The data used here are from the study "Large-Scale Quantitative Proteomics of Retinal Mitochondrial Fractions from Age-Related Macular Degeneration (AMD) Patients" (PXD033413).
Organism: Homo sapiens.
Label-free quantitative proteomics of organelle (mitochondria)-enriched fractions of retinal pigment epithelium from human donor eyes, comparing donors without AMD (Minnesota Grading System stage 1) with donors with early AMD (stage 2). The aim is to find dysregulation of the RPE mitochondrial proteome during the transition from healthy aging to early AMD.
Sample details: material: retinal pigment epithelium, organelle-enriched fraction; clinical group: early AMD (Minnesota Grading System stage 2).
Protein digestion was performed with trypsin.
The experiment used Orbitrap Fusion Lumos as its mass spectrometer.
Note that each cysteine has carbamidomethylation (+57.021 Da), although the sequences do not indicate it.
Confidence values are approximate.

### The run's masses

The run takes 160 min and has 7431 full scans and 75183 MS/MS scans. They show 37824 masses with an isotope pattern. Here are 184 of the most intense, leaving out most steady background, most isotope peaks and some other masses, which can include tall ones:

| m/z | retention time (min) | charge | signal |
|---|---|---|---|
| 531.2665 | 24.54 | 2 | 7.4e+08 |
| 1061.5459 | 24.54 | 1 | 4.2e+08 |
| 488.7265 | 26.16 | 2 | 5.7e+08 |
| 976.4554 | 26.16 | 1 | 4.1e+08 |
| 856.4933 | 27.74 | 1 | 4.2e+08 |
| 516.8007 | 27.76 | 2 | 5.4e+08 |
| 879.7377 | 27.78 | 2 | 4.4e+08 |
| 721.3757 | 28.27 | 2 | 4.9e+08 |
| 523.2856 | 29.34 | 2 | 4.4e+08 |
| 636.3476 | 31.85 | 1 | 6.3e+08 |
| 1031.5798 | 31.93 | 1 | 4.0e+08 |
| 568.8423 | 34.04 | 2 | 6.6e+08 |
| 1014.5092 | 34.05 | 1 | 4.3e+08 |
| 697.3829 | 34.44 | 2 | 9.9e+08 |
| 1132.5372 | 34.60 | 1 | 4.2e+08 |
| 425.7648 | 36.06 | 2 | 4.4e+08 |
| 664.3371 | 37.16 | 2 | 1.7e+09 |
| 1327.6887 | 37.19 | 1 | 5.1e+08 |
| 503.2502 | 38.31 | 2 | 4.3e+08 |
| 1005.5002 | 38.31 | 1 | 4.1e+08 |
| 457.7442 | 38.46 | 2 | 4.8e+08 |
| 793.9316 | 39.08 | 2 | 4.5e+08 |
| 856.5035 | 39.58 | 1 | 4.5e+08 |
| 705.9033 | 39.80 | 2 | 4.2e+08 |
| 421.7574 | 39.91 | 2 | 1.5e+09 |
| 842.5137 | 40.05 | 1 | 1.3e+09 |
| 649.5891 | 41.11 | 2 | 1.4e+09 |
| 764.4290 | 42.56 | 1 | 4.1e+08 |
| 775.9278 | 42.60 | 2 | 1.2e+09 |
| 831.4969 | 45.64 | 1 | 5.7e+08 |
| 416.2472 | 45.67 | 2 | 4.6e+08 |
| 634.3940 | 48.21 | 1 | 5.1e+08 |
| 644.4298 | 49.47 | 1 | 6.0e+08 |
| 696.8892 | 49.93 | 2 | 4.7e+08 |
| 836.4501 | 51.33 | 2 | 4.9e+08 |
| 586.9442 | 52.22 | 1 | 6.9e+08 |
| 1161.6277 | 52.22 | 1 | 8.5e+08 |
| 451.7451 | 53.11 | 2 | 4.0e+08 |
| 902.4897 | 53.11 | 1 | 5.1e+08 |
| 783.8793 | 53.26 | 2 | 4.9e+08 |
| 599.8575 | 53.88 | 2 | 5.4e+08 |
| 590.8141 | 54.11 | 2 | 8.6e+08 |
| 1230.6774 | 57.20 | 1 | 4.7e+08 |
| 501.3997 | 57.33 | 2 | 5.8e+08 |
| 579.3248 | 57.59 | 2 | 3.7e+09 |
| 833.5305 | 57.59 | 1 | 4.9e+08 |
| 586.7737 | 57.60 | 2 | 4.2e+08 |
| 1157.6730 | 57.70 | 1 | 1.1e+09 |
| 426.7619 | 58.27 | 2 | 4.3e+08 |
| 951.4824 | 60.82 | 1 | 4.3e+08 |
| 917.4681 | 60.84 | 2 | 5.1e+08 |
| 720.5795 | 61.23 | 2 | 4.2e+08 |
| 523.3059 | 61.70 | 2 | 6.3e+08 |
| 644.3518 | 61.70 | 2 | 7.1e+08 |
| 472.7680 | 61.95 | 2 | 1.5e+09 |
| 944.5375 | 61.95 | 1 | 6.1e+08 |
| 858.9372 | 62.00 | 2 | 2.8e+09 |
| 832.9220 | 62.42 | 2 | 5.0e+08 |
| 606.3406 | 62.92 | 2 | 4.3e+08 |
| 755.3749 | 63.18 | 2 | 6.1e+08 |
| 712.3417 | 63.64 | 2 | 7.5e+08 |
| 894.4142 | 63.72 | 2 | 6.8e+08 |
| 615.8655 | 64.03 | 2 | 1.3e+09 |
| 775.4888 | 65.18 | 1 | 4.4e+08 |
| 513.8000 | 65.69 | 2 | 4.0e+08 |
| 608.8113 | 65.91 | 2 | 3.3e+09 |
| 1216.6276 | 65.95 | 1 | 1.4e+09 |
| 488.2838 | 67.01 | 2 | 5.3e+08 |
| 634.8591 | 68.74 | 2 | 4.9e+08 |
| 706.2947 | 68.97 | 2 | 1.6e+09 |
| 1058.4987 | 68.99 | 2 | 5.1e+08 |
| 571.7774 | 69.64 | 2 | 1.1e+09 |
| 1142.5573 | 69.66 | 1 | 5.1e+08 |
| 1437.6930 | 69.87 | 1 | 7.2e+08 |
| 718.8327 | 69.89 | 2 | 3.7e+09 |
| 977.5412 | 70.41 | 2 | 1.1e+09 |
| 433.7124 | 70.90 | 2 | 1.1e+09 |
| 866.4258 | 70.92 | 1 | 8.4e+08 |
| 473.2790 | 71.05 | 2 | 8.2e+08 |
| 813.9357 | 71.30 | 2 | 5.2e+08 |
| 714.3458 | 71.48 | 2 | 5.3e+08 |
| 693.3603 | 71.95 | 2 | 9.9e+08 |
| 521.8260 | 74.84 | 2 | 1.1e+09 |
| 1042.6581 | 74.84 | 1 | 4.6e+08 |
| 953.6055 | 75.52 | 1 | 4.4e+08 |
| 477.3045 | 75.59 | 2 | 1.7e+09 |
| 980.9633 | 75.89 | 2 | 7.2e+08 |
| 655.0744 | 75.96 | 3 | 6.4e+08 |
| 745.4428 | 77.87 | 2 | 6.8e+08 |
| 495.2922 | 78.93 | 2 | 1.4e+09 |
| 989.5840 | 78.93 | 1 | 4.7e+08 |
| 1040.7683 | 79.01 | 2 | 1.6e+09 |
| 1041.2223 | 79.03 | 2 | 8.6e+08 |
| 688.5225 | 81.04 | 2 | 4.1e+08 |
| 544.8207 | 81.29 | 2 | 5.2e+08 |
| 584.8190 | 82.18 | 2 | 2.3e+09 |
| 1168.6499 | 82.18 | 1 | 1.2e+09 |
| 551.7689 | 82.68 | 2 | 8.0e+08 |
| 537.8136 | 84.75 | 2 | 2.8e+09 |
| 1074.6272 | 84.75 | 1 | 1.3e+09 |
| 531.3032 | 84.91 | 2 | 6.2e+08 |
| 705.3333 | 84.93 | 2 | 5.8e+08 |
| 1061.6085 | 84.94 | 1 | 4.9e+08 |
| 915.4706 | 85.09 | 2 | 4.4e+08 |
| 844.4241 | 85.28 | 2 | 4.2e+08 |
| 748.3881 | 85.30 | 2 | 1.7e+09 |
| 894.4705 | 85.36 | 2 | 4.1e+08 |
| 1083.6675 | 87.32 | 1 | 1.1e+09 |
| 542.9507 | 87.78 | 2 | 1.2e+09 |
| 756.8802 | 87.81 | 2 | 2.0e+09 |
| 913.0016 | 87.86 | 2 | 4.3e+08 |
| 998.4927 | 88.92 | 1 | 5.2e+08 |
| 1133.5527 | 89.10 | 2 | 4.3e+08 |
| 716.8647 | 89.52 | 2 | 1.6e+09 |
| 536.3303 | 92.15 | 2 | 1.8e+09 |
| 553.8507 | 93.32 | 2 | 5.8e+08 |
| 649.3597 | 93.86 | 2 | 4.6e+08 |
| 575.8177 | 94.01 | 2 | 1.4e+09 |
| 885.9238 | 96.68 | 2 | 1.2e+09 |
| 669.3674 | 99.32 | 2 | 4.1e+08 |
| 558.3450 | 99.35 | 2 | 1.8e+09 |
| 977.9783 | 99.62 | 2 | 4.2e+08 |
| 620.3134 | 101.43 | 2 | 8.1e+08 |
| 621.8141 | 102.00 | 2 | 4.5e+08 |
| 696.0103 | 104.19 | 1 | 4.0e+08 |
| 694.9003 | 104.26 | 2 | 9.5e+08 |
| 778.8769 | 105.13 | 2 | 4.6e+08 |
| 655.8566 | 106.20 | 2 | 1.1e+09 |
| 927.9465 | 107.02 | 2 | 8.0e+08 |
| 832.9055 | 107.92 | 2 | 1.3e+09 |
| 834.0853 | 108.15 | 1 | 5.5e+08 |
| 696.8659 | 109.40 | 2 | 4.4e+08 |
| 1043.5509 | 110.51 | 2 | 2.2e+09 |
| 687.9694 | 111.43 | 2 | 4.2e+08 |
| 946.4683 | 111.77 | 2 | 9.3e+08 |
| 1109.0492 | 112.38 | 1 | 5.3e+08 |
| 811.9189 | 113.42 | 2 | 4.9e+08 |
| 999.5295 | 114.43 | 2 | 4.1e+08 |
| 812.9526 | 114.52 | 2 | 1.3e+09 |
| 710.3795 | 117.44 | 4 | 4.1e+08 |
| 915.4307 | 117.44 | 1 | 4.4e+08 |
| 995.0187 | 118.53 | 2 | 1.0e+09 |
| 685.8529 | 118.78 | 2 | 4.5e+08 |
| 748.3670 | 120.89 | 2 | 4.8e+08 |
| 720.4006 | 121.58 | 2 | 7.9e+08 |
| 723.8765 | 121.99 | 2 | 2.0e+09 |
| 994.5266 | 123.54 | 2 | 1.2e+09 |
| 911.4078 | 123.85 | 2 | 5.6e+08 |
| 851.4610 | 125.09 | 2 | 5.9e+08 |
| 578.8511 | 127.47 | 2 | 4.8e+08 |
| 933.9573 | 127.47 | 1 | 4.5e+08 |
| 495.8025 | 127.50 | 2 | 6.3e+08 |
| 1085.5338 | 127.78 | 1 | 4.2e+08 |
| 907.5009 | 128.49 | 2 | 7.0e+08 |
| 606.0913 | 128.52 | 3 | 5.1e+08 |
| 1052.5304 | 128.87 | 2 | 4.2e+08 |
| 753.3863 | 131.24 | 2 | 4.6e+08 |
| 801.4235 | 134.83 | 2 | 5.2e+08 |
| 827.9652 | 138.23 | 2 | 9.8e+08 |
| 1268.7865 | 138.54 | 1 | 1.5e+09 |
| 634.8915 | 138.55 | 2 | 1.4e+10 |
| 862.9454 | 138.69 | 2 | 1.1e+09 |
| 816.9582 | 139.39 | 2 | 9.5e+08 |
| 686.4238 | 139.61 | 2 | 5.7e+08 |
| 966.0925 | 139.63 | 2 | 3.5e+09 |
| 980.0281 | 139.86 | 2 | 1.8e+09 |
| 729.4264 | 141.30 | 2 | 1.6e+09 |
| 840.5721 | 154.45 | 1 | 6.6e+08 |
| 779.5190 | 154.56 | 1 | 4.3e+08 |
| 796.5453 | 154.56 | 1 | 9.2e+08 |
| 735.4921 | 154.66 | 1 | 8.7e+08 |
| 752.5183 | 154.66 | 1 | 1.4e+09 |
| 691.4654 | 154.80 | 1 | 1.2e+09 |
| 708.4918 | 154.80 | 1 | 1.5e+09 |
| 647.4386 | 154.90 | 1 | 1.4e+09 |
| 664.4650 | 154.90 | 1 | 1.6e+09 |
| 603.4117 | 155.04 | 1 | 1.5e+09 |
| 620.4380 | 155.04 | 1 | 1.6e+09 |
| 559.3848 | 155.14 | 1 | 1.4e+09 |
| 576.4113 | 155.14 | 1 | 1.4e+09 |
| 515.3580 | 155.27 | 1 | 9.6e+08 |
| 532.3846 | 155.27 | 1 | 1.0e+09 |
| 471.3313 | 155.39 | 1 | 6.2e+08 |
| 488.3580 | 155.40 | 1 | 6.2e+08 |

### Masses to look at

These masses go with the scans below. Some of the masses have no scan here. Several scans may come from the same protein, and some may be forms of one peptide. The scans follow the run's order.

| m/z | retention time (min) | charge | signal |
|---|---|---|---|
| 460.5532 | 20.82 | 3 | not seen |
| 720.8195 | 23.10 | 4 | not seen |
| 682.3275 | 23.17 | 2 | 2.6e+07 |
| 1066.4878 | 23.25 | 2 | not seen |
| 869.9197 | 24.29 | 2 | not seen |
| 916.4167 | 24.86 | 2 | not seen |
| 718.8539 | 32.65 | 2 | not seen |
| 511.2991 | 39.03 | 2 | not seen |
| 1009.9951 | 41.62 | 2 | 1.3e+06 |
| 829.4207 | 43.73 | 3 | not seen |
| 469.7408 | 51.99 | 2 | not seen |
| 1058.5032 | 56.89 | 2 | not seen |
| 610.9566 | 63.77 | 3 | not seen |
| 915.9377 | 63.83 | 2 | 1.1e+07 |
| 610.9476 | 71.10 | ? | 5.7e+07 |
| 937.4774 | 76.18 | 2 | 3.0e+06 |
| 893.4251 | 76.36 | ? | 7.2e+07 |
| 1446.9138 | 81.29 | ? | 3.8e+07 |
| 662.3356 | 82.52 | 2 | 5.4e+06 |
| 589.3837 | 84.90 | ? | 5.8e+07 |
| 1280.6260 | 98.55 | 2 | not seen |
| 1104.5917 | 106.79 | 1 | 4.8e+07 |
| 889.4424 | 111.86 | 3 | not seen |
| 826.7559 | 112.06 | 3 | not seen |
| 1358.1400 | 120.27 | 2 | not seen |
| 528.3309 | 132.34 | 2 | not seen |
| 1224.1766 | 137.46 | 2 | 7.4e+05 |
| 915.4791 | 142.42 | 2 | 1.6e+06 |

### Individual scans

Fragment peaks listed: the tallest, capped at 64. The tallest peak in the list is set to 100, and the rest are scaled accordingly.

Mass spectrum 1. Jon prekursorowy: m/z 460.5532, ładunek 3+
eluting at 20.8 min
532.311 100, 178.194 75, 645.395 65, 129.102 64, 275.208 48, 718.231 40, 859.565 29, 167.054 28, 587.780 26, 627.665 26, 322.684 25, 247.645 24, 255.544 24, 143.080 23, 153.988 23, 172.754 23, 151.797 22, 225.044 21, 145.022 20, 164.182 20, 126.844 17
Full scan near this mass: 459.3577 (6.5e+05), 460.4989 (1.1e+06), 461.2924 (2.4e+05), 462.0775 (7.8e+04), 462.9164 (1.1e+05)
Annotated peaks:
- 275.208: y2 +KK
- 532.311: y5 +AGE
- 645.395: y6 +I
- 143.080: b2 +AA
- 129.102: y1-H2O
- 718.231: b7-NH3
Proposed peptides:
1) AAM[Oxidation]DNSEIAGEKK - 0.90
Protein: MICOS complex subunit MIC60 (IMMT, Q16891)

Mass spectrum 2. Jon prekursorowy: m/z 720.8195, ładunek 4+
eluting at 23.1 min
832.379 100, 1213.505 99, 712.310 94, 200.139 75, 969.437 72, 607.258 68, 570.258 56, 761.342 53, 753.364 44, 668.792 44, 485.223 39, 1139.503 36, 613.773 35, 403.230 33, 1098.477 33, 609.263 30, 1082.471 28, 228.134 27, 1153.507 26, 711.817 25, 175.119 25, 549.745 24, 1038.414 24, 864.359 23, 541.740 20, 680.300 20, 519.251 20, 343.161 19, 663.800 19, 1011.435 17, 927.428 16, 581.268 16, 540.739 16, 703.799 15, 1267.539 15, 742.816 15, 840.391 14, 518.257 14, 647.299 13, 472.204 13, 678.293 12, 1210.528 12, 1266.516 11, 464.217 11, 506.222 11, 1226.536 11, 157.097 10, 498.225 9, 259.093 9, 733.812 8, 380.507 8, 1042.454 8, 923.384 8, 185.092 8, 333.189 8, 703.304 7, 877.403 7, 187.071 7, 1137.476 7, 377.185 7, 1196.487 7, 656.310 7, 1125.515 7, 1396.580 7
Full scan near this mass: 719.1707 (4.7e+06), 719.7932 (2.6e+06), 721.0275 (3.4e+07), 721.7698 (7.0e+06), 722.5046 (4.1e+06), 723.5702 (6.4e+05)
Annotated peaks:
- 1042.454: y17++
- 228.134: b2 +NI
- 343.161: b3 +D
- 472.204: b4 +E
- 609.263: b5 +H
- 680.300: b6 +A
- 923.384: b8 +NE
- 1038.414: b9 +D
- 1137.476: b10 +V
- 1266.516: b11 +E
- 711.817: b12++ +R
- 703.304: b12-NH3++
- 200.139: a2
- 581.268: a5
- 703.799: b12-NH3++ M+1
Proposed peptides:
1) NIDEHANEDVERMLLGNKCDM[Oxidation]DDK isolated at M+3 - 0.50
2) NIDEHANEDVERM[Oxidation]LLGNKCDMDDK isolated at M+3 - 0.40
Protein: Ras-related protein Rab-10 (RAB10, P61026)

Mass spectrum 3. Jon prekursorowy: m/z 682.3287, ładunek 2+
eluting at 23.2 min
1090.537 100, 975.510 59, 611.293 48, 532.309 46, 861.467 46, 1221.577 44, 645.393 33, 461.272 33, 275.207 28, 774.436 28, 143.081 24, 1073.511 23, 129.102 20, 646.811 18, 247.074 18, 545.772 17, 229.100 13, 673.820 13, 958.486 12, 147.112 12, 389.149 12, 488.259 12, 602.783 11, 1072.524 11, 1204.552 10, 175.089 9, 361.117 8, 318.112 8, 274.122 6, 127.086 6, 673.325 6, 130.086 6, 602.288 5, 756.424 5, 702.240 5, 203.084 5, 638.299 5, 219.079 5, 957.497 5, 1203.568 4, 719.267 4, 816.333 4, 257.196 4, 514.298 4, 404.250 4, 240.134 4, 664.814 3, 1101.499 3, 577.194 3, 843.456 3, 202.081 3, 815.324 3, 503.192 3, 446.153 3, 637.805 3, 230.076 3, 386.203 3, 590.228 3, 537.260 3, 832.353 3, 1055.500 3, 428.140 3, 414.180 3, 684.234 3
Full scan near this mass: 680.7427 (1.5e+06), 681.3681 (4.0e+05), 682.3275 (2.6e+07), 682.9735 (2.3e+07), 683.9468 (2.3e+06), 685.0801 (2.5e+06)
Against scan 1, the neutral mass is about 15.99 Da lighter. Recurring here: that scan's b2, y2, y5 and y6.
Annotated peaks:
- 147.112: y1 +K
- 275.207: y2 +K
- 404.250: y3 +E
- 461.272: y4 +G
- 532.309: y5 +A
- 645.393: y6 +I
- 774.436: y7 +E
- 861.467: y8 +S
- 975.510: y9 +N
- 488.259: y9++
- 1090.537: y10 +D
- 545.772: y10++
- 1221.577: y11 +M
- 611.293: y11++
- 646.811: y12++ +A
- 143.081: b2 +AA
- 274.122: b3 +M
- 389.149: b4 +D
- 503.192: b5 +N
- 590.228: b6 +S
- 719.267: b7 +E
- 832.353: b8 +I
- 129.102: y1-H2O
- 130.086: y1-NH3
- 257.196: y2-H2O
- 514.298: y5-H2O
- 756.424: y7-H2O
- 843.456: y8-H2O
- 957.497: y9-H2O
- 958.486: y9-NH3
- 1072.524: y10-H2O
- 1073.511: y10-NH3
- 537.260: y10-NH3++
- 1203.568: y11-H2O
- 1204.552: y11-NH3
- 602.288: y11-H2O++
- 602.783: y11-NH3++
- 637.805: y12-H2O++
- 638.299: y12-NH3++
- 702.240: b7-NH3
- 815.324: b8-NH3
- 673.325: parent-H2O++
- 673.820: parent-NH3++
- 175.089: internal AM-CO
- 202.081: internal NS
- 203.084: internal AM
- 219.079: internal MD-CO
- 230.076: internal DN
- 247.074: internal MD
- 318.112: internal AMD
- 361.117: internal MDN
- 386.203: internal AGEK
- 446.153: internal DNSE
Proposed peptides:
1) AAMDNSEIAGEKK - 0.99
Protein: MICOS complex subunit MIC60 (IMMT, Q16891)

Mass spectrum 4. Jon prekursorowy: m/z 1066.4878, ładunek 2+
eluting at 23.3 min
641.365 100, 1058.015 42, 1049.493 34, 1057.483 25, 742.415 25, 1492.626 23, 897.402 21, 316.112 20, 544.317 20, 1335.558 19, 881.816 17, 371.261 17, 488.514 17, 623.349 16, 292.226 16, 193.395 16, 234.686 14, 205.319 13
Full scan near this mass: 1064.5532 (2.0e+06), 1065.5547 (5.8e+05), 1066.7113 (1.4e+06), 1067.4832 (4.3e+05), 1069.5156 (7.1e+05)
Annotated peaks:
- 544.317: y5
- 641.365: y6 +P
- 742.415: y7 +T
- 316.112: b3 +AED
- 623.349: y6-H2O
- 1057.483: parent-H2O++
Proposed peptides:
1) AEDMYSAQSHQAATPPKDGK - 0.60
Protein: G-protein coupled receptor family C group 5 member C (GPRC5C, Q9NQ84), if the peptide is right

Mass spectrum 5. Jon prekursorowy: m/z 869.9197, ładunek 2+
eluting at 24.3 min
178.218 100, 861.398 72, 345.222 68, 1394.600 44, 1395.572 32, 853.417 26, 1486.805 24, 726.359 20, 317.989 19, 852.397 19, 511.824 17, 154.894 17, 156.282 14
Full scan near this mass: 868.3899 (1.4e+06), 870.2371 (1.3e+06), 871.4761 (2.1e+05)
Annotated peaks:
- 345.222: y3 +LGR
- 853.417: y7
- 1394.600: b11
- 861.398: parent-NH3++
Proposed peptides:
1) RQETENKYETDLGR - 0.60
Protein: SH3 and multiple ankyrin repeat domains protein 2 (SHANK2, Q9UPX8), if the peptide is right

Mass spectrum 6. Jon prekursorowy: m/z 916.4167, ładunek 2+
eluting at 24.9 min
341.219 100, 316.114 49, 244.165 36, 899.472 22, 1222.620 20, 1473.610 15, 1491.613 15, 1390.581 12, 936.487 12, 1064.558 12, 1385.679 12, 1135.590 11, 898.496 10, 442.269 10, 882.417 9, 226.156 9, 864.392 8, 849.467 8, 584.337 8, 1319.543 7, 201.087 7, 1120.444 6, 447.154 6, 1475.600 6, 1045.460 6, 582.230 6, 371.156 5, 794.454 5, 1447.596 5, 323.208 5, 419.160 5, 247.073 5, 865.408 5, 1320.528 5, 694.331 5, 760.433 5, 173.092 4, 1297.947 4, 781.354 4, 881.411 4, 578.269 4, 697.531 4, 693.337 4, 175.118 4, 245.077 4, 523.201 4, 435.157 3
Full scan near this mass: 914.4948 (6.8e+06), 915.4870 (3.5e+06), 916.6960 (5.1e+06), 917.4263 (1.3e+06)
Annotated peaks:
- 244.165: y2 +PK
- 341.219: y3 +P
- 442.269: y4 +T
- 584.337: y6 +AA
- 849.467: y8 +HQ
- 936.487: y9 +S
- 1064.558: y10 +Q
- 1135.590: y11 +A
- 1222.620: y12 +S
- 1385.679: y13 +Y
- 693.337: y13++
- 201.087: b2 +AE
- 316.114: b3 +D
- 447.154: b4 +M
- 1120.444: b10
- 1319.543: b12 +QA
- 1390.581: b13 +A
- 1491.613: b14 +T
- 226.156: y2-H2O
- 323.208: y3-H2O
- 1473.610: b14-H2O
- 173.092: a2
- 419.160: a4
- 245.077: internal ED
- 247.073: internal DM
Proposed peptides:
1) AEDMYSAQSHQAATPPK - 0.99
Protein: G-protein coupled receptor family C group 5 member C (GPRC5C, Q9NQ84)

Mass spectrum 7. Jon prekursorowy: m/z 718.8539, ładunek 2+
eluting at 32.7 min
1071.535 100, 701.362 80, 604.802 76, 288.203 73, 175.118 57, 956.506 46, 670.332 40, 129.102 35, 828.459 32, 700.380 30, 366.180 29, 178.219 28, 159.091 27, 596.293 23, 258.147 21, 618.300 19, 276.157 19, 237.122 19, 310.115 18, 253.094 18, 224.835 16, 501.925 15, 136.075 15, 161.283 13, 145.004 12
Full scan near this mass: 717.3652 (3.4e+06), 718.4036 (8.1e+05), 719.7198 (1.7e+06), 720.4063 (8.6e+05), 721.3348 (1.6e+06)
Annotated peaks:
- 175.118: y1 +R
- 288.203: y2 +L
- 828.459: y6
- 956.506: y7 +Q
- 1071.535: y8 +D
- 604.802: y9++ +H
- 366.180: b3 +DLH
- 596.293: y9-NH3++
- 253.094: internal HD
Proposed peptides:
1) DLHDQFQHQLR - 0.99
Protein: Vacuolar protein sorting-associated protein 11 homolog (VPS11, Q9H270)

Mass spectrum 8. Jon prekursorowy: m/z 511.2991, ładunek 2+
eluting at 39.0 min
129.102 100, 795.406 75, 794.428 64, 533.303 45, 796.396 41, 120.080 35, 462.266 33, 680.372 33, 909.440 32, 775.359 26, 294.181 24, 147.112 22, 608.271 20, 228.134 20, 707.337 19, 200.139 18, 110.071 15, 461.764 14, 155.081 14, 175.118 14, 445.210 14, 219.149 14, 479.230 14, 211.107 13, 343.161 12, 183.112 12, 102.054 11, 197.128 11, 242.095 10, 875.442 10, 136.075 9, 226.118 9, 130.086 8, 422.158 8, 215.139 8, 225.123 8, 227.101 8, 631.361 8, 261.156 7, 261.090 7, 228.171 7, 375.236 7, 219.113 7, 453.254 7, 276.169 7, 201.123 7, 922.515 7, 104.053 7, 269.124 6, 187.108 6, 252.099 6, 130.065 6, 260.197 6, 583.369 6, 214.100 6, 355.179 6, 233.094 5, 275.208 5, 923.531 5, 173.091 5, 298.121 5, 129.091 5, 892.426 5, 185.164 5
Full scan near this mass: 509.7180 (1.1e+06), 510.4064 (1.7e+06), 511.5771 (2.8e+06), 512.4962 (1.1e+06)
Annotated peaks:
- 147.112: y1 +K
- 260.197: y2 +L
- 631.361: y5 +EEL
- 794.428: y6 +Y
- 922.515: y7 +K
- 461.764: y7++
- 228.171: b2 +VK
- 129.102: y1-H2O
- 130.086: y1-NH3
- 453.254: y7-NH3++
- 102.054: immonium E
- 136.075: immonium Y
Proposed peptides:
1) VKYEELLK - 0.98
Protein: Cerebellar degeneration-related protein 2 (CDR2, Q01850)

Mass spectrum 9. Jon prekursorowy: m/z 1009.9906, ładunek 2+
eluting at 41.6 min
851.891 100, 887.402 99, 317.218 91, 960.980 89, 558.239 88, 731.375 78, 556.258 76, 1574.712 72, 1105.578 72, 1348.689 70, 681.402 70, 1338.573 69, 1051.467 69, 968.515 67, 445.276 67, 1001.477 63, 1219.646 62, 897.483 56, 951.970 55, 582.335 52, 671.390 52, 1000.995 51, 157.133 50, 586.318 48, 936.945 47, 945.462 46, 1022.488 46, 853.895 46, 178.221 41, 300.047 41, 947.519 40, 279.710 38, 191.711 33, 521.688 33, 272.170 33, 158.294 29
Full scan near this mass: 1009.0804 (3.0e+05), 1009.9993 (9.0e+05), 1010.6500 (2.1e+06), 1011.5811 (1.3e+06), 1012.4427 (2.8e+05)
Annotated peaks:
- 317.218: y3 +AVK
- 445.276: y4 +Q
- 582.335: y5 +H
- 681.402: y6 +V
- 897.483: y8 +TD
- 968.515: y9 +A
- 1105.578: y10 +H
- 731.375: y13++ +IEN
- 558.239: b5
- 1051.467: b9
- 1338.573: b12 +ATD
- 1574.712: b14 +VH
- 851.891: b15++ +Q
- 887.402: b16++ +A
- 936.945: b17++ +V
- 157.133: a2
- 1000.995: parent-H2O++
- 1001.477: parent-NH3++
Proposed peptides:
1) ALEEDIENHATDVHQAVK - 0.99
Protein: Isoform 2 of Microtubule-actin cross-linking factor 1, isoforms 1/2/3/4/5 (MACF1, Q9UPN3-2) (or a close relative)

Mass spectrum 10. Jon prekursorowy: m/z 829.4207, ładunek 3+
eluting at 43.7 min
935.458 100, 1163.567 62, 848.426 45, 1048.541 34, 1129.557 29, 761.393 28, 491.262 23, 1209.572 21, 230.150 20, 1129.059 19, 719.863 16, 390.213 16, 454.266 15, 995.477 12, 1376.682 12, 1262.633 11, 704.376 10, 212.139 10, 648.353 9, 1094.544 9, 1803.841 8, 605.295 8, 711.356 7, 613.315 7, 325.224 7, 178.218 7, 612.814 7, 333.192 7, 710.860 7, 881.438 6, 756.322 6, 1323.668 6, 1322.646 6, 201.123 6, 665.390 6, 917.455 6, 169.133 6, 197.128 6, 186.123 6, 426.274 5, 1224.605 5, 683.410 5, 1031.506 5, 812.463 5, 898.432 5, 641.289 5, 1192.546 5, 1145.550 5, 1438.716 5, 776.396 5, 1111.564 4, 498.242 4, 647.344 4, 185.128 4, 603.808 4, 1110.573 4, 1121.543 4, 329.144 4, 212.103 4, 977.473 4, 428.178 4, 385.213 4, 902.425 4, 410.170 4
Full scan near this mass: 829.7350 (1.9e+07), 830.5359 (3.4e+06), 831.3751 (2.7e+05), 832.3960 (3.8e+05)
Annotated peaks:
- 333.192: y2 +WK
- 390.213: y3 +G
- 491.262: y4 +T
- 647.344: y6 +GV
- 704.376: y7 +G
- 761.393: y8 +G
- 848.426: y9 +S
- 935.458: y10 +S
- 1048.541: y11 +I
- 1163.567: y12 +D
- 1262.633: y13 +V
- 1376.682: y14 +N
- 1803.841: y18
- 902.425: y18++
- 1129.059: y22++
- 230.150: b2 +KT
- 426.274: b4 +PV
- 683.410: b6 +KE
- 1110.573: b10
- 1224.605: b11 +N
- 612.814: b11++
- 1323.668: b12 +V
- 1438.716: b13 +D
- 719.863: b13++
- 776.396: b14++ +I
- 917.455: y10-H2O
- 1031.506: y11-NH3
- 1145.550: y12-H2O
- 212.139: b2-H2O
- 665.390: b6-H2O
- 603.808: b11-H2O++
- 710.860: b13-H2O++
- 711.356: b13-NH3++
- 169.133: internal PV-CO
- 197.128: internal PV
- 201.123: internal IS
- 212.103: internal PN
- 325.224: internal PVK
- 329.144: internal NVD
- 428.178: internal EPNS
- 454.266: internal PVKE
- 641.289: internal PNSENV
- 613.315: b11++ M+1
- 1129.557: y22++ M+1
Proposed peptides:
1) KTPVKEPNSENVDISSGGGVTGWK - 0.99
Protein: Ras-related protein Rab-10 (RAB10, P61026)

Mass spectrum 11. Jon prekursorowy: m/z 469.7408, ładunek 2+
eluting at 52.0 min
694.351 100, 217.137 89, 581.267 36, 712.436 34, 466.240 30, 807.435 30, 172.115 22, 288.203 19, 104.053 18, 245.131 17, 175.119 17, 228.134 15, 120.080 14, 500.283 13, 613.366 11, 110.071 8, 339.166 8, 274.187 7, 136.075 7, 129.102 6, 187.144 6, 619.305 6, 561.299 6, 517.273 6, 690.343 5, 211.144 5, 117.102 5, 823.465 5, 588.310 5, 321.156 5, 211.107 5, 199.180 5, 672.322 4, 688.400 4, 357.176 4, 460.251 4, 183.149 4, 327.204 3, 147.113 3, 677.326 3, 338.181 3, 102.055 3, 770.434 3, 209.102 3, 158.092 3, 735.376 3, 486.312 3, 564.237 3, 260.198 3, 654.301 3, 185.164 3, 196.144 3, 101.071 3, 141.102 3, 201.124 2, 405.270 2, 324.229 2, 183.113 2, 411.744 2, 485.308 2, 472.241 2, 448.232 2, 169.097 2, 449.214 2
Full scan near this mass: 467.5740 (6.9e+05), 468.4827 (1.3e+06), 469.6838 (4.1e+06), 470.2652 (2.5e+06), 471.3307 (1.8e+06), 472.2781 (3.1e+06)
Annotated peaks:
- 175.119: y1 +R
- 338.181: y2 +Y
- 466.240: y3 +Q
- 581.267: y4 +D
- 694.351: y5 +L
- 807.435: y6 +L
- 245.131: b2 +ML
- 158.092: y1-NH3
- 321.156: y2-NH3
- 448.232: y3-H2O
- 449.214: y3-NH3
- 564.237: y4-NH3
- 677.326: y5-NH3
- 339.166: y5-NH3++
- 217.137: a2
- 357.176: internal LDQ
- 101.071: immonium Q
- 104.053: immonium M
- 136.075: immonium Y
Proposed peptides:
1) MLLDQYR - 0.99
Protein: Alpha-mannosidase 2 (MAN2A1, Q16706)
Probably mixed in: VQVLPEVR, charge 2, m/z 470.28; its peaks: b2 228.134, y2 274.187, b3 327.204, y4 500.283, y5 613.366, y6 712.436

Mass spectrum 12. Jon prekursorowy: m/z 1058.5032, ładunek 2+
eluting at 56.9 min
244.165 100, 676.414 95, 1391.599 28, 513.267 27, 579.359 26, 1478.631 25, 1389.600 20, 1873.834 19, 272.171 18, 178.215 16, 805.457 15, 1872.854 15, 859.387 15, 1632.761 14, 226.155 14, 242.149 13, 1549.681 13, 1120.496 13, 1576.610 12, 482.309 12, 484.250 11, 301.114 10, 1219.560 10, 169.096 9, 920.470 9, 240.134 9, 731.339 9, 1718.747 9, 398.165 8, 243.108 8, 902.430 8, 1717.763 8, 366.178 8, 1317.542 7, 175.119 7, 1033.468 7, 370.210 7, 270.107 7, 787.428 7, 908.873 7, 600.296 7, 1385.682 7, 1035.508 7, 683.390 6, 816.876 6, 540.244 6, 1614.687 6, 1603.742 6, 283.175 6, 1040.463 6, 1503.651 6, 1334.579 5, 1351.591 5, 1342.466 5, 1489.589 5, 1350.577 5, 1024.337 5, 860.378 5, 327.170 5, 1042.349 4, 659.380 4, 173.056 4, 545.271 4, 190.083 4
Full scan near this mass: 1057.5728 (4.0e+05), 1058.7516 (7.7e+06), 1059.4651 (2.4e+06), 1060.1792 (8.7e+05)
Annotated peaks:
- 244.165: y2 +PK
- 513.267: y5 +PGD
- 600.296: y6 +S
- 731.339: y7 +M
- 1350.577: y12
- 1632.761: y15 +PGK
- 816.876: y15++
- 242.149: b2 +LQ
- 370.210: b3 +Q
- 484.250: b4 +N
- 1385.682: b12
- 1603.742: b14 +MS
- 1872.854: b17 +PGD
- 226.155: y2-H2O
- 270.107: internal PGD
- 283.175: internal PGK
- 545.271: internal PGKFD
- 1351.591: y12 M+1
Proposed peptides:
1) LQQNPGKFDELDMSPGDPK - 0.90
Protein: TBC1 domain family member 10A (TBC1D10A, Q9BXI6)

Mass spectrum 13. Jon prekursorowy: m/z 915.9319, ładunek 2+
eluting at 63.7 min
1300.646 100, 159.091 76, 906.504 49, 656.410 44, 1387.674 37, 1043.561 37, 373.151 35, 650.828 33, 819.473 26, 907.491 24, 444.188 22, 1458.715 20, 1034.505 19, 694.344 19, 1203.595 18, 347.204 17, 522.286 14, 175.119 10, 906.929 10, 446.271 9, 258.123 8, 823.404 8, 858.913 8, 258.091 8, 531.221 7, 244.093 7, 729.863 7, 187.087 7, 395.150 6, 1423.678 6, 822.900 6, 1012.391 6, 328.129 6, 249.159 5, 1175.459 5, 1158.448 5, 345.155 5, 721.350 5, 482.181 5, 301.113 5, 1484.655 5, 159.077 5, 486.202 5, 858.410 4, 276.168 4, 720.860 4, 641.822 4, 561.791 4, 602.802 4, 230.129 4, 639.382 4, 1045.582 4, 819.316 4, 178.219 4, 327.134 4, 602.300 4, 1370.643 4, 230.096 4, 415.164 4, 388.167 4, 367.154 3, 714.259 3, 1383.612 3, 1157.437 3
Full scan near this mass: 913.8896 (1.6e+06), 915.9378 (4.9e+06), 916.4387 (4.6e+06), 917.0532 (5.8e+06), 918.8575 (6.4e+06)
Annotated peaks:
- 175.119: y1 +R
- 276.168: y2 +T
- 347.204: y3 +A
- 446.271: y4 +V
- 656.410: y6 +PL
- 819.473: y7 +Y
- 906.504: y8 +S
- 1043.561: y9 +H
- 522.286: y9++
- 1203.595: y10 +C
- 602.300: y10++
- 1300.646: y11 +P
- 650.828: y11++
- 1387.674: y12 +S
- 694.344: y12++
- 1458.715: y13 +A
- 729.863: y13++
- 822.900: y14++ +W
- 373.151: b3 +DAW
- 444.188: b4 +A
- 531.221: b5 +S
- 1012.391: b9
- 1175.459: b10 +Y
- 1484.655: b13 +PLV
- 639.382: y6-NH3
- 641.822: y11-H2O++
- 1370.643: y12-NH3
- 720.860: y13-H2O++
- 721.350: y13-NH3++
- 1157.437: b10-H2O
- 159.077: a2
- 345.155: a3
- 906.929: parent-H2O++
- 230.096: internal PC-CO
- 230.129: internal AW-CO
- 258.091: internal PC
- 258.123: internal AW
- 395.150: internal PCH
- 482.181: internal SPCH
- 159.091: immonium W
- 602.802: y10++ M+1
- 823.404: y14++ M+1
Proposed peptides:
1) DAWASPCHSYPLVATR - 0.99
Protein: Beta-2-syntrophin (SNTB2, Q13425)

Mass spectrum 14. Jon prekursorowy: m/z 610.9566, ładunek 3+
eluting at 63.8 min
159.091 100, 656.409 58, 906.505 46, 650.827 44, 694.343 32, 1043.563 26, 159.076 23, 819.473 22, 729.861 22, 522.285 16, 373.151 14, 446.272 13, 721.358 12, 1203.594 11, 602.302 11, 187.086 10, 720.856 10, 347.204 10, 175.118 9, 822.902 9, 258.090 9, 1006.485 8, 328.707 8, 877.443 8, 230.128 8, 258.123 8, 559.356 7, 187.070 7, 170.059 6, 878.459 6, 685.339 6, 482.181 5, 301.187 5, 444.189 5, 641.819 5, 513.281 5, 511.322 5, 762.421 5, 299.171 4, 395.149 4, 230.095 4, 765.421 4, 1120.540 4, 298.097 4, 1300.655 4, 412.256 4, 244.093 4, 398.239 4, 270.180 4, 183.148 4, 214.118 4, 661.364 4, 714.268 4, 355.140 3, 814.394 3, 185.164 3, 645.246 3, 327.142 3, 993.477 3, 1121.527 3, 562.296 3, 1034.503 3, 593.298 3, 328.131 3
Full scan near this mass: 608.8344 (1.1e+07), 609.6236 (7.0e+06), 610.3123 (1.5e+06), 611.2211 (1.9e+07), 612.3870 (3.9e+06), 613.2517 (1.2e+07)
The same neutral mass as scan 13, in a different charge state and at about the same time. The peaks in common include that scan's y9++, y10, y10++, y11, y11++, y12++, y13++ and y14++.
Annotated peaks:
- 175.118: y1 +R
- 347.204: y3 +AT
- 446.272: y4 +V
- 559.356: y5 +L
- 656.409: y6 +P
- 328.707: y6++
- 819.473: y7 +Y
- 906.505: y8 +S
- 1043.563: y9 +H
- 522.285: y9++
- 1203.594: y10 +C
- 602.302: y10++
- 1300.655: y11 +P
- 650.827: y11++
- 694.343: y12++ +S
- 729.861: y13++ +A
- 822.902: y14++ +W
- 187.070: b2 +DA
- 373.151: b3 +W
- 444.189: b4 +A
- 513.281: y9-H2O++
- 593.298: y10-H2O++
- 641.819: y11-H2O++
- 685.339: y12-H2O++
- 720.856: y13-H2O++
- 814.394: y14-NH3++
- 355.140: b3-H2O
- 159.076: a2
- 230.095: internal PC-CO
- 230.128: internal AW-CO
- 258.090: internal PC
- 258.123: internal AW
- 298.097: internal CH
- 395.149: internal PCH
- 482.181: internal SPCH
- 645.246: internal PCHSY
- 159.091: immonium W
- 721.358: y13-H2O++ M+1
Proposed peptides:
1) DAWASPCHSYPLVATR - 0.99
Protein: Beta-2-syntrophin (SNTB2, Q13425)

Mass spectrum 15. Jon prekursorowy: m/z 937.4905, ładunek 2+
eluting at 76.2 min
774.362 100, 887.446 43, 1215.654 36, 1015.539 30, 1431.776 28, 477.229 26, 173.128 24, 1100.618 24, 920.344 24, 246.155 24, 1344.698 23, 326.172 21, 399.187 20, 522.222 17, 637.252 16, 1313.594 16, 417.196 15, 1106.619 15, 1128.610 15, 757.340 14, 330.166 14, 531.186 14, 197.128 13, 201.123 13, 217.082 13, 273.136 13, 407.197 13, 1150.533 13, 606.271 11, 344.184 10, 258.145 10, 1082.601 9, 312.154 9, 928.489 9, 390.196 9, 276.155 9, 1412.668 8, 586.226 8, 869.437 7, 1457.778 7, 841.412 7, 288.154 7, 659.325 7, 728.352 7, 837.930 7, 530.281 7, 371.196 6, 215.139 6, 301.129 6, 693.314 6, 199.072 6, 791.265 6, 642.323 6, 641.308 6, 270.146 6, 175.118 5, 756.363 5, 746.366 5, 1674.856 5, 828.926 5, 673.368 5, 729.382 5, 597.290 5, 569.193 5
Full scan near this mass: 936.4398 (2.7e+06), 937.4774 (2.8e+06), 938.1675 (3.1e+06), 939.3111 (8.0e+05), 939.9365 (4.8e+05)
Annotated peaks:
- 276.155: y2 +EK
- 390.196: y3 +N
- 477.229: y4 +S
- 606.271: y5 +E
- 774.362: y7 +PA
- 887.446: y8 +L
- 1015.539: y9 +K
- 1215.654: y11 +SL
- 1344.698: y12 +E
- 1457.778: y13 +L
- 201.123: b2 +SL
- 288.154: b3 +S
- 417.196: b4 +E
- 530.281: b5 +L
- 659.325: b6 +E
- 1100.618: b10
- 258.145: y2-H2O
- 757.340: y7-NH3
- 869.437: y8-H2O
- 828.926: y15-NH3++
- 270.146: b3-H2O
- 399.187: b4-H2O
- 641.308: b6-H2O
- 728.352: b7-H2O
- 1082.601: b10-H2O
- 173.128: a2
- 928.489: parent-H2O++
- 199.072: internal SE-H2O
- 217.082: internal SE
- 312.154: internal LSE-H2O
- 330.166: internal LSE
Proposed peptides:
1) SLSELESLKLPAESNEK - 0.99
Protein: Oxysterol-binding protein 1 (OSBP, P22059)

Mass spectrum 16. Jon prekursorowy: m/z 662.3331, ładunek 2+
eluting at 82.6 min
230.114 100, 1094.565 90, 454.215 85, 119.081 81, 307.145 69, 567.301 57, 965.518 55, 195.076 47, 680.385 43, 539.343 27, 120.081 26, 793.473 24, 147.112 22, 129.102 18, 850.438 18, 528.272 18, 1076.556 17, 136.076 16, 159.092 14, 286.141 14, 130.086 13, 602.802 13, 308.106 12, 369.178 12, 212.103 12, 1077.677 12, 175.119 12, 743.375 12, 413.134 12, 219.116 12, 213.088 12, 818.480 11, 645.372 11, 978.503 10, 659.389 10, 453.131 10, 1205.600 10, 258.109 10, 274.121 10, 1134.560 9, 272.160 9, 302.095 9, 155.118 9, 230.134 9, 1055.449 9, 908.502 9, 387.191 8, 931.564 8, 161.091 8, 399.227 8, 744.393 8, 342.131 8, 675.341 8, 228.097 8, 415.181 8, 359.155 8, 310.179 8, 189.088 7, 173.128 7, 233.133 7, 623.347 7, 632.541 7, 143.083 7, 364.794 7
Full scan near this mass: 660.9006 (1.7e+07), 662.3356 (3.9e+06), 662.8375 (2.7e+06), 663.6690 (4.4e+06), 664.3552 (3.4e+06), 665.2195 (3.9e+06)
Annotated peaks:
- 147.112: y1 +K
- 307.145: y2 +C
- 454.215: y3 +F
- 567.301: y4 +L
- 680.385: y5 +L
- 793.473: y6 +I
- 908.502: y7 +D
- 965.518: y8 +G
- 1094.565: y9 +E
- 230.114: b2 +TQ
- 359.155: b3 +E
- 129.102: y1-H2O
- 130.086: y1-NH3
- 1076.556: y9-H2O
- 1205.600: y10-NH3
- 602.802: y10-H2O++
- 212.103: b2-H2O
- 213.088: b2-NH3
- 342.131: b3-NH3
- 258.109: internal QE
- 286.141: internal GDI
- 308.106: internal FC
- 399.227: internal GDIL
- 120.081: immonium F
Proposed peptides:
1) TQEGDILLFCK - 0.99
Protein: Phospholipid-transporting ATPase IG (ATP11C, Q8NB49)

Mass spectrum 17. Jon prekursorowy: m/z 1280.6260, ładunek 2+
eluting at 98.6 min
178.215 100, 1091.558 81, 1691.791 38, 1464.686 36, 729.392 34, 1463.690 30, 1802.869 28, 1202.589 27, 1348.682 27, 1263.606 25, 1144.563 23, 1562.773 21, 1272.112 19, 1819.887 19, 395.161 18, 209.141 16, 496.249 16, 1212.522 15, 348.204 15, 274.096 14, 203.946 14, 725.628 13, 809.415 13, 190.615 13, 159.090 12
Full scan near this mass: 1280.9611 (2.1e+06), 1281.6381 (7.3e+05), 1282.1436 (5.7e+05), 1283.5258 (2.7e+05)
Annotated peaks:
- 729.392: y6
- 1091.558: y9 +PQH
- 1348.682: y11 +EQ
- 1463.690: y12 +D
- 1562.773: y13 +V
- 1691.791: y14 +E
- 1819.887: y15 +Q
- 1202.589: y10-NH3
- 1802.869: y15-NH3
- 1272.112: parent-NH3++
- 348.204: internal HPL
- 159.090: immonium W
- 1464.686: y12 M+1
Proposed peptides:
1) WSGPLSLQEVDEQPQHPLHVTY - 0.90
Protein: Phosphatidylethanolamine-binding protein 1 (PEBP1, P30086)

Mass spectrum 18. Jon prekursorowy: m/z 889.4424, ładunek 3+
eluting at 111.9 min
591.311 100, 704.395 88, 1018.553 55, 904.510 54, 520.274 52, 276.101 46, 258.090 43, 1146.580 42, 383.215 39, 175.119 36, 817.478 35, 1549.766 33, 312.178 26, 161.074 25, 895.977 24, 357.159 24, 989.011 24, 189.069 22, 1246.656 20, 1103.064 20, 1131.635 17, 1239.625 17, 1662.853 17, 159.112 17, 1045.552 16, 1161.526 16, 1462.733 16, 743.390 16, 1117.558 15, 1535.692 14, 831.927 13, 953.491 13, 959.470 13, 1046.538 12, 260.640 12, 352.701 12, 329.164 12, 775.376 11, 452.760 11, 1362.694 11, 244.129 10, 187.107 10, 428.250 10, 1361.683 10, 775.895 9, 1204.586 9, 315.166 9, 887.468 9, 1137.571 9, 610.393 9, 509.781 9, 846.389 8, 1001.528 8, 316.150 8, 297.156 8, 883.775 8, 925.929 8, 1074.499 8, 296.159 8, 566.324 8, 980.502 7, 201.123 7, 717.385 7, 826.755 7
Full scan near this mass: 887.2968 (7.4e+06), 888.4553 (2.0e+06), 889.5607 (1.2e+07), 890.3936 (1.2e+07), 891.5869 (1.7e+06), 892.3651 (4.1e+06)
Annotated peaks:
- 175.119: y1 +R
- 312.178: y2 +H
- 383.215: y3 +A
- 520.274: y4 +H
- 260.640: y4++
- 591.311: y5 +A
- 296.159: y5++
- 704.395: y6 +I
- 352.701: y6++
- 817.478: y7 +L
- 904.510: y8 +S
- 452.760: y8++
- 1018.553: y9 +N
- 509.781: y9++
- 1131.635: y10 +L
- 566.324: y10++
- 1246.656: y11 +D
- 1361.683: y12 +D
- 1462.733: y13 +T
- 1549.766: y14 +S
- 1662.853: y15 +L
- 831.927: y15++
- 895.977: y16++ +K
- 953.491: y17++ +D
- 989.011: y18++ +A
- 1045.552: y19++ +L
- 1103.064: y20++ +D
- 1146.580: y21++ +S
- 1239.625: y23++ +SV
- 826.755: y23+++
- 189.069: b2 +GM
- 276.101: b3 +S
- 1117.558: b11
- 1204.586: b12 +S
- 1535.692: b15 +TDD
- 1001.528: y9-NH3
- 980.502: y18-NH3++
- 1137.571: y21-H2O++
- 258.090: b3-H2O
- 357.159: b4-H2O
- 161.074: a2
- 883.775: parent-NH3+++
- 159.112: internal SV-CO
- 187.107: internal SV
- 201.123: internal LS
- 244.129: internal DK
- 315.166: internal ADK
- 316.150: internal SDL
- 428.250: internal LADK
- 1362.694: y12 M+1
Proposed peptides:
1) GMSVSDLADKLSTDDLNSLIAHAHR - 0.99
Protein: MICOS complex subunit MIC60 (IMMT, Q16891)

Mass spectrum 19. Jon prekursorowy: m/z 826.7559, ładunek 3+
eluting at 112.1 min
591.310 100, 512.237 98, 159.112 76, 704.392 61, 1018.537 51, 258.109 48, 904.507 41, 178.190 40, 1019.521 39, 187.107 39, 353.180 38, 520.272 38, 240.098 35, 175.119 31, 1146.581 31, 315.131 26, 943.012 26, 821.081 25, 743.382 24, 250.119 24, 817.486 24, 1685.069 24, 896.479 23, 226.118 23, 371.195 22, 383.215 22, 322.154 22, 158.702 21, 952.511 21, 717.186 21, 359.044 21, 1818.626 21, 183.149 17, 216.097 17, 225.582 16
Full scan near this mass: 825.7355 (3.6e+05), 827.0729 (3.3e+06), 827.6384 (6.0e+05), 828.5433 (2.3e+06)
Compared with scan 18, the neutral mass is about 188.06 Da lighter. The peaks in common include that scan's y1, y3, y4, y5, y6, y7, y8 and y21++.
Annotated peaks:
- 175.119: y1 +R
- 383.215: y3 +AH
- 520.272: y4 +H
- 591.310: y5 +A
- 704.392: y6 +I
- 817.486: y7 +L
- 904.507: y8 +S
- 1146.581: y21++
- 187.107: b2 +SV
- 159.112: a2
- 821.081: parent-NH3+++
Proposed peptides:
1) SVSDLADKLSTDDLNSLIAHAHR - 0.90
Protein: MICOS complex subunit MIC60 (IMMT, Q16891)

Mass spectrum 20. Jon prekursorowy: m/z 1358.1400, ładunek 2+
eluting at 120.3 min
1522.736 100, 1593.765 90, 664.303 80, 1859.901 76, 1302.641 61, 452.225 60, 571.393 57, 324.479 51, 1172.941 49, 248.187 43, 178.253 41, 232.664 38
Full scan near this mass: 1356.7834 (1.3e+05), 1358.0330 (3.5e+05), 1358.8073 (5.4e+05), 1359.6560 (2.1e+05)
Annotated peaks:
- 1522.736: y12
- 1593.765: b14
- 1302.641: y10-H2O
Proposed peptides:
1) SAFYYDYVLASDVVYHHYFLDK - 0.60
Protein: Protein-lysine methyltransferase METTL21C (METTL21C, Q5VZV1), if the peptide is right

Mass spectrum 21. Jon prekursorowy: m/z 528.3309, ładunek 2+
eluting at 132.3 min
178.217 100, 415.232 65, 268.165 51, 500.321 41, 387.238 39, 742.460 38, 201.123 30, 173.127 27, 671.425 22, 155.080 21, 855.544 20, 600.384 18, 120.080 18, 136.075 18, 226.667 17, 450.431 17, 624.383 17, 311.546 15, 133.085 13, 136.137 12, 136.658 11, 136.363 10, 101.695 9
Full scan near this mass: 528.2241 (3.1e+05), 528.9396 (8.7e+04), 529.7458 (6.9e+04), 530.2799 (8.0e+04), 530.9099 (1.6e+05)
Annotated peaks:
- 600.384: y6
- 671.425: y7 +A
- 742.460: y8 +A
- 855.544: y9 +L
- 201.123: b2 +SL
- 173.127: a2
Proposed peptides:
1) SLLAALAALGR - 0.90
Protein: Sprouty-related, EVH1 domain-containing protein 3 (SPRED3, Q2MJR0)

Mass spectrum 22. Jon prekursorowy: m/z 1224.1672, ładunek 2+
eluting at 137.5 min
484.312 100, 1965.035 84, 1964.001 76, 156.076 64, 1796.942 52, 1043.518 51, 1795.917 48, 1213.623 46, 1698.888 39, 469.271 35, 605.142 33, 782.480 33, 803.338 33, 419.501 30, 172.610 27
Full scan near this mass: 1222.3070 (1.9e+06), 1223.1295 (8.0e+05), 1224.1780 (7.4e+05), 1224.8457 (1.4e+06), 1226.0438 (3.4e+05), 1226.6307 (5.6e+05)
Annotated peaks:
- 156.076: y1 +H
- 469.271: y4 +SLL
- 1043.518: y9
- 1213.623: y11 +GL
- 1698.888: y16
- 1795.917: y17 +P
- 1964.001: y19 +PA
- 484.312: b4
Proposed peptides:
1) LIKEPAPDSGLLGLFQGQNSLLH - 0.90
Protein: Isochorismatase domain-containing protein 2 (ISOC2, Q96AB3)

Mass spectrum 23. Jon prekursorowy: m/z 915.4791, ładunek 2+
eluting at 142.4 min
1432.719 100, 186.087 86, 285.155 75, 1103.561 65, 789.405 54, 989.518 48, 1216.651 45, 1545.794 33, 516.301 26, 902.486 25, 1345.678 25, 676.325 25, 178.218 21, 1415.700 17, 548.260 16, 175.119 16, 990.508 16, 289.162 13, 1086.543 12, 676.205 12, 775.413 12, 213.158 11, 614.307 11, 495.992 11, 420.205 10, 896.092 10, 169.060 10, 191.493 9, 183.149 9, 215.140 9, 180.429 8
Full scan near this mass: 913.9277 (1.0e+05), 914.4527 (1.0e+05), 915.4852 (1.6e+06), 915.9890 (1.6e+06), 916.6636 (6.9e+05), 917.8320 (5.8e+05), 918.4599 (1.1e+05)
Annotated peaks:
- 175.119: y1 +R
- 289.162: y2 +N
- 420.205: y3 +M
- 548.260: y4 +Q
- 676.325: y5 +Q
- 789.405: y6 +L
- 902.486: y7 +I
- 989.518: y8 +S
- 1103.561: y9 +N
- 1216.651: y10 +L
- 1345.678: y11 +E
- 1432.719: y12 +S
- 1545.794: y13 +I
- 186.087: b2 +AN
- 285.155: b3 +V
- 614.307: b6 +ISE
- 1086.543: y9-NH3
- 1415.700: y12-NH3
- 169.060: b2-NH3
- 213.158: internal VI
Proposed peptides:
1) ANVISELNSILQQMNR - 0.99
Protein: SH3 and multiple ankyrin repeat domains protein 2 (SHANK2, Q9UPX8)

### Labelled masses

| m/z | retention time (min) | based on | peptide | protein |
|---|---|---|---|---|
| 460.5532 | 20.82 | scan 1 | AAM[Oxidation]DNSEIAGEKK | IMMT |
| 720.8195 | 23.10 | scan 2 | NIDEHANEDVERMLLGNKCDM[Oxidation]DDK isolated at M+3 (site uncertain) | RAB10 |
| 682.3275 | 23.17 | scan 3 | AAMDNSEIAGEKK | IMMT |
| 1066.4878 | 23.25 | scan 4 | AEDMYSAQSHQAATPPKDGK (uncertain) | GPRC5C, if the peptide is right |
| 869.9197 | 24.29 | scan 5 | RQETENKYETDLGR (uncertain) | SHANK2, if the peptide is right |
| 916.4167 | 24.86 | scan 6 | AEDMYSAQSHQAATPPK | GPRC5C |
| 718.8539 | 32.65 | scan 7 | DLHDQFQHQLR | VPS11 |
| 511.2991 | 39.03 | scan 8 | VKYEELLK | CDR2 |
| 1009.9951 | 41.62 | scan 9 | ALEEDIENHATDVHQAVK | MACF1 (or a close relative) |
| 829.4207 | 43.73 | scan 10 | KTPVKEPNSENVDISSGGGVTGWK | RAB10 |
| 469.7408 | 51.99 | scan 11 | MLLDQYR | MAN2A1 |
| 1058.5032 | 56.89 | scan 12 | LQQNPGKFDELDMSPGDPK | TBC1D10A |
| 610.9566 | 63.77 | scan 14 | DAWASPCHSYPLVATR | SNTB2 |
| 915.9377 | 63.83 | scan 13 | DAWASPCHSYPLVATR | SNTB2 |
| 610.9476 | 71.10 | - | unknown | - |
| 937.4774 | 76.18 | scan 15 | SLSELESLKLPAESNEK | OSBP |
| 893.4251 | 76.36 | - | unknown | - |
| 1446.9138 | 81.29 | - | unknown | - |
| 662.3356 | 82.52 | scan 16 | TQEGDILLFCK | ATP11C |
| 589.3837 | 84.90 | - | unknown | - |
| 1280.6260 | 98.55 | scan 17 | WSGPLSLQEVDEQPQHPLHVTY | PEBP1 |
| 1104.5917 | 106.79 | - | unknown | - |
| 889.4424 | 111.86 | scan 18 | GMSVSDLADKLSTDDLNSLIAHAHR | IMMT |
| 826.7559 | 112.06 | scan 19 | SVSDLADKLSTDDLNSLIAHAHR | IMMT |
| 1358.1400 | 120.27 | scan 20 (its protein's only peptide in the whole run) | SAFYYDYVLASDVVYHHYFLDK (uncertain) | METTL21C, if the peptide is right (rests on one peptide) |
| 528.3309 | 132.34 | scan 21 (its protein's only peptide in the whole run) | SLLAALAALGR | SPRED3 (rests on one peptide) |
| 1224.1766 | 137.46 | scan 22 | LIKEPAPDSGLLGLFQGQNSLLH | ISOC2 |
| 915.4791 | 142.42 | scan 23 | ANVISELNSILQQMNR | SHANK2 |

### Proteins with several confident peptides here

- Scans 1, 3, 18 and 19: 3 peptides of MICOS complex subunit MIC60 (IMMT, Q16891). These scans cover residues 258-270 and 386-410 of its 758 residues.
- Scans 2 and 10: 2 peptides of Ras-related protein Rab-10 (RAB10, P61026). These scans cover residues 106-129 and 173-196 of its 200 residues.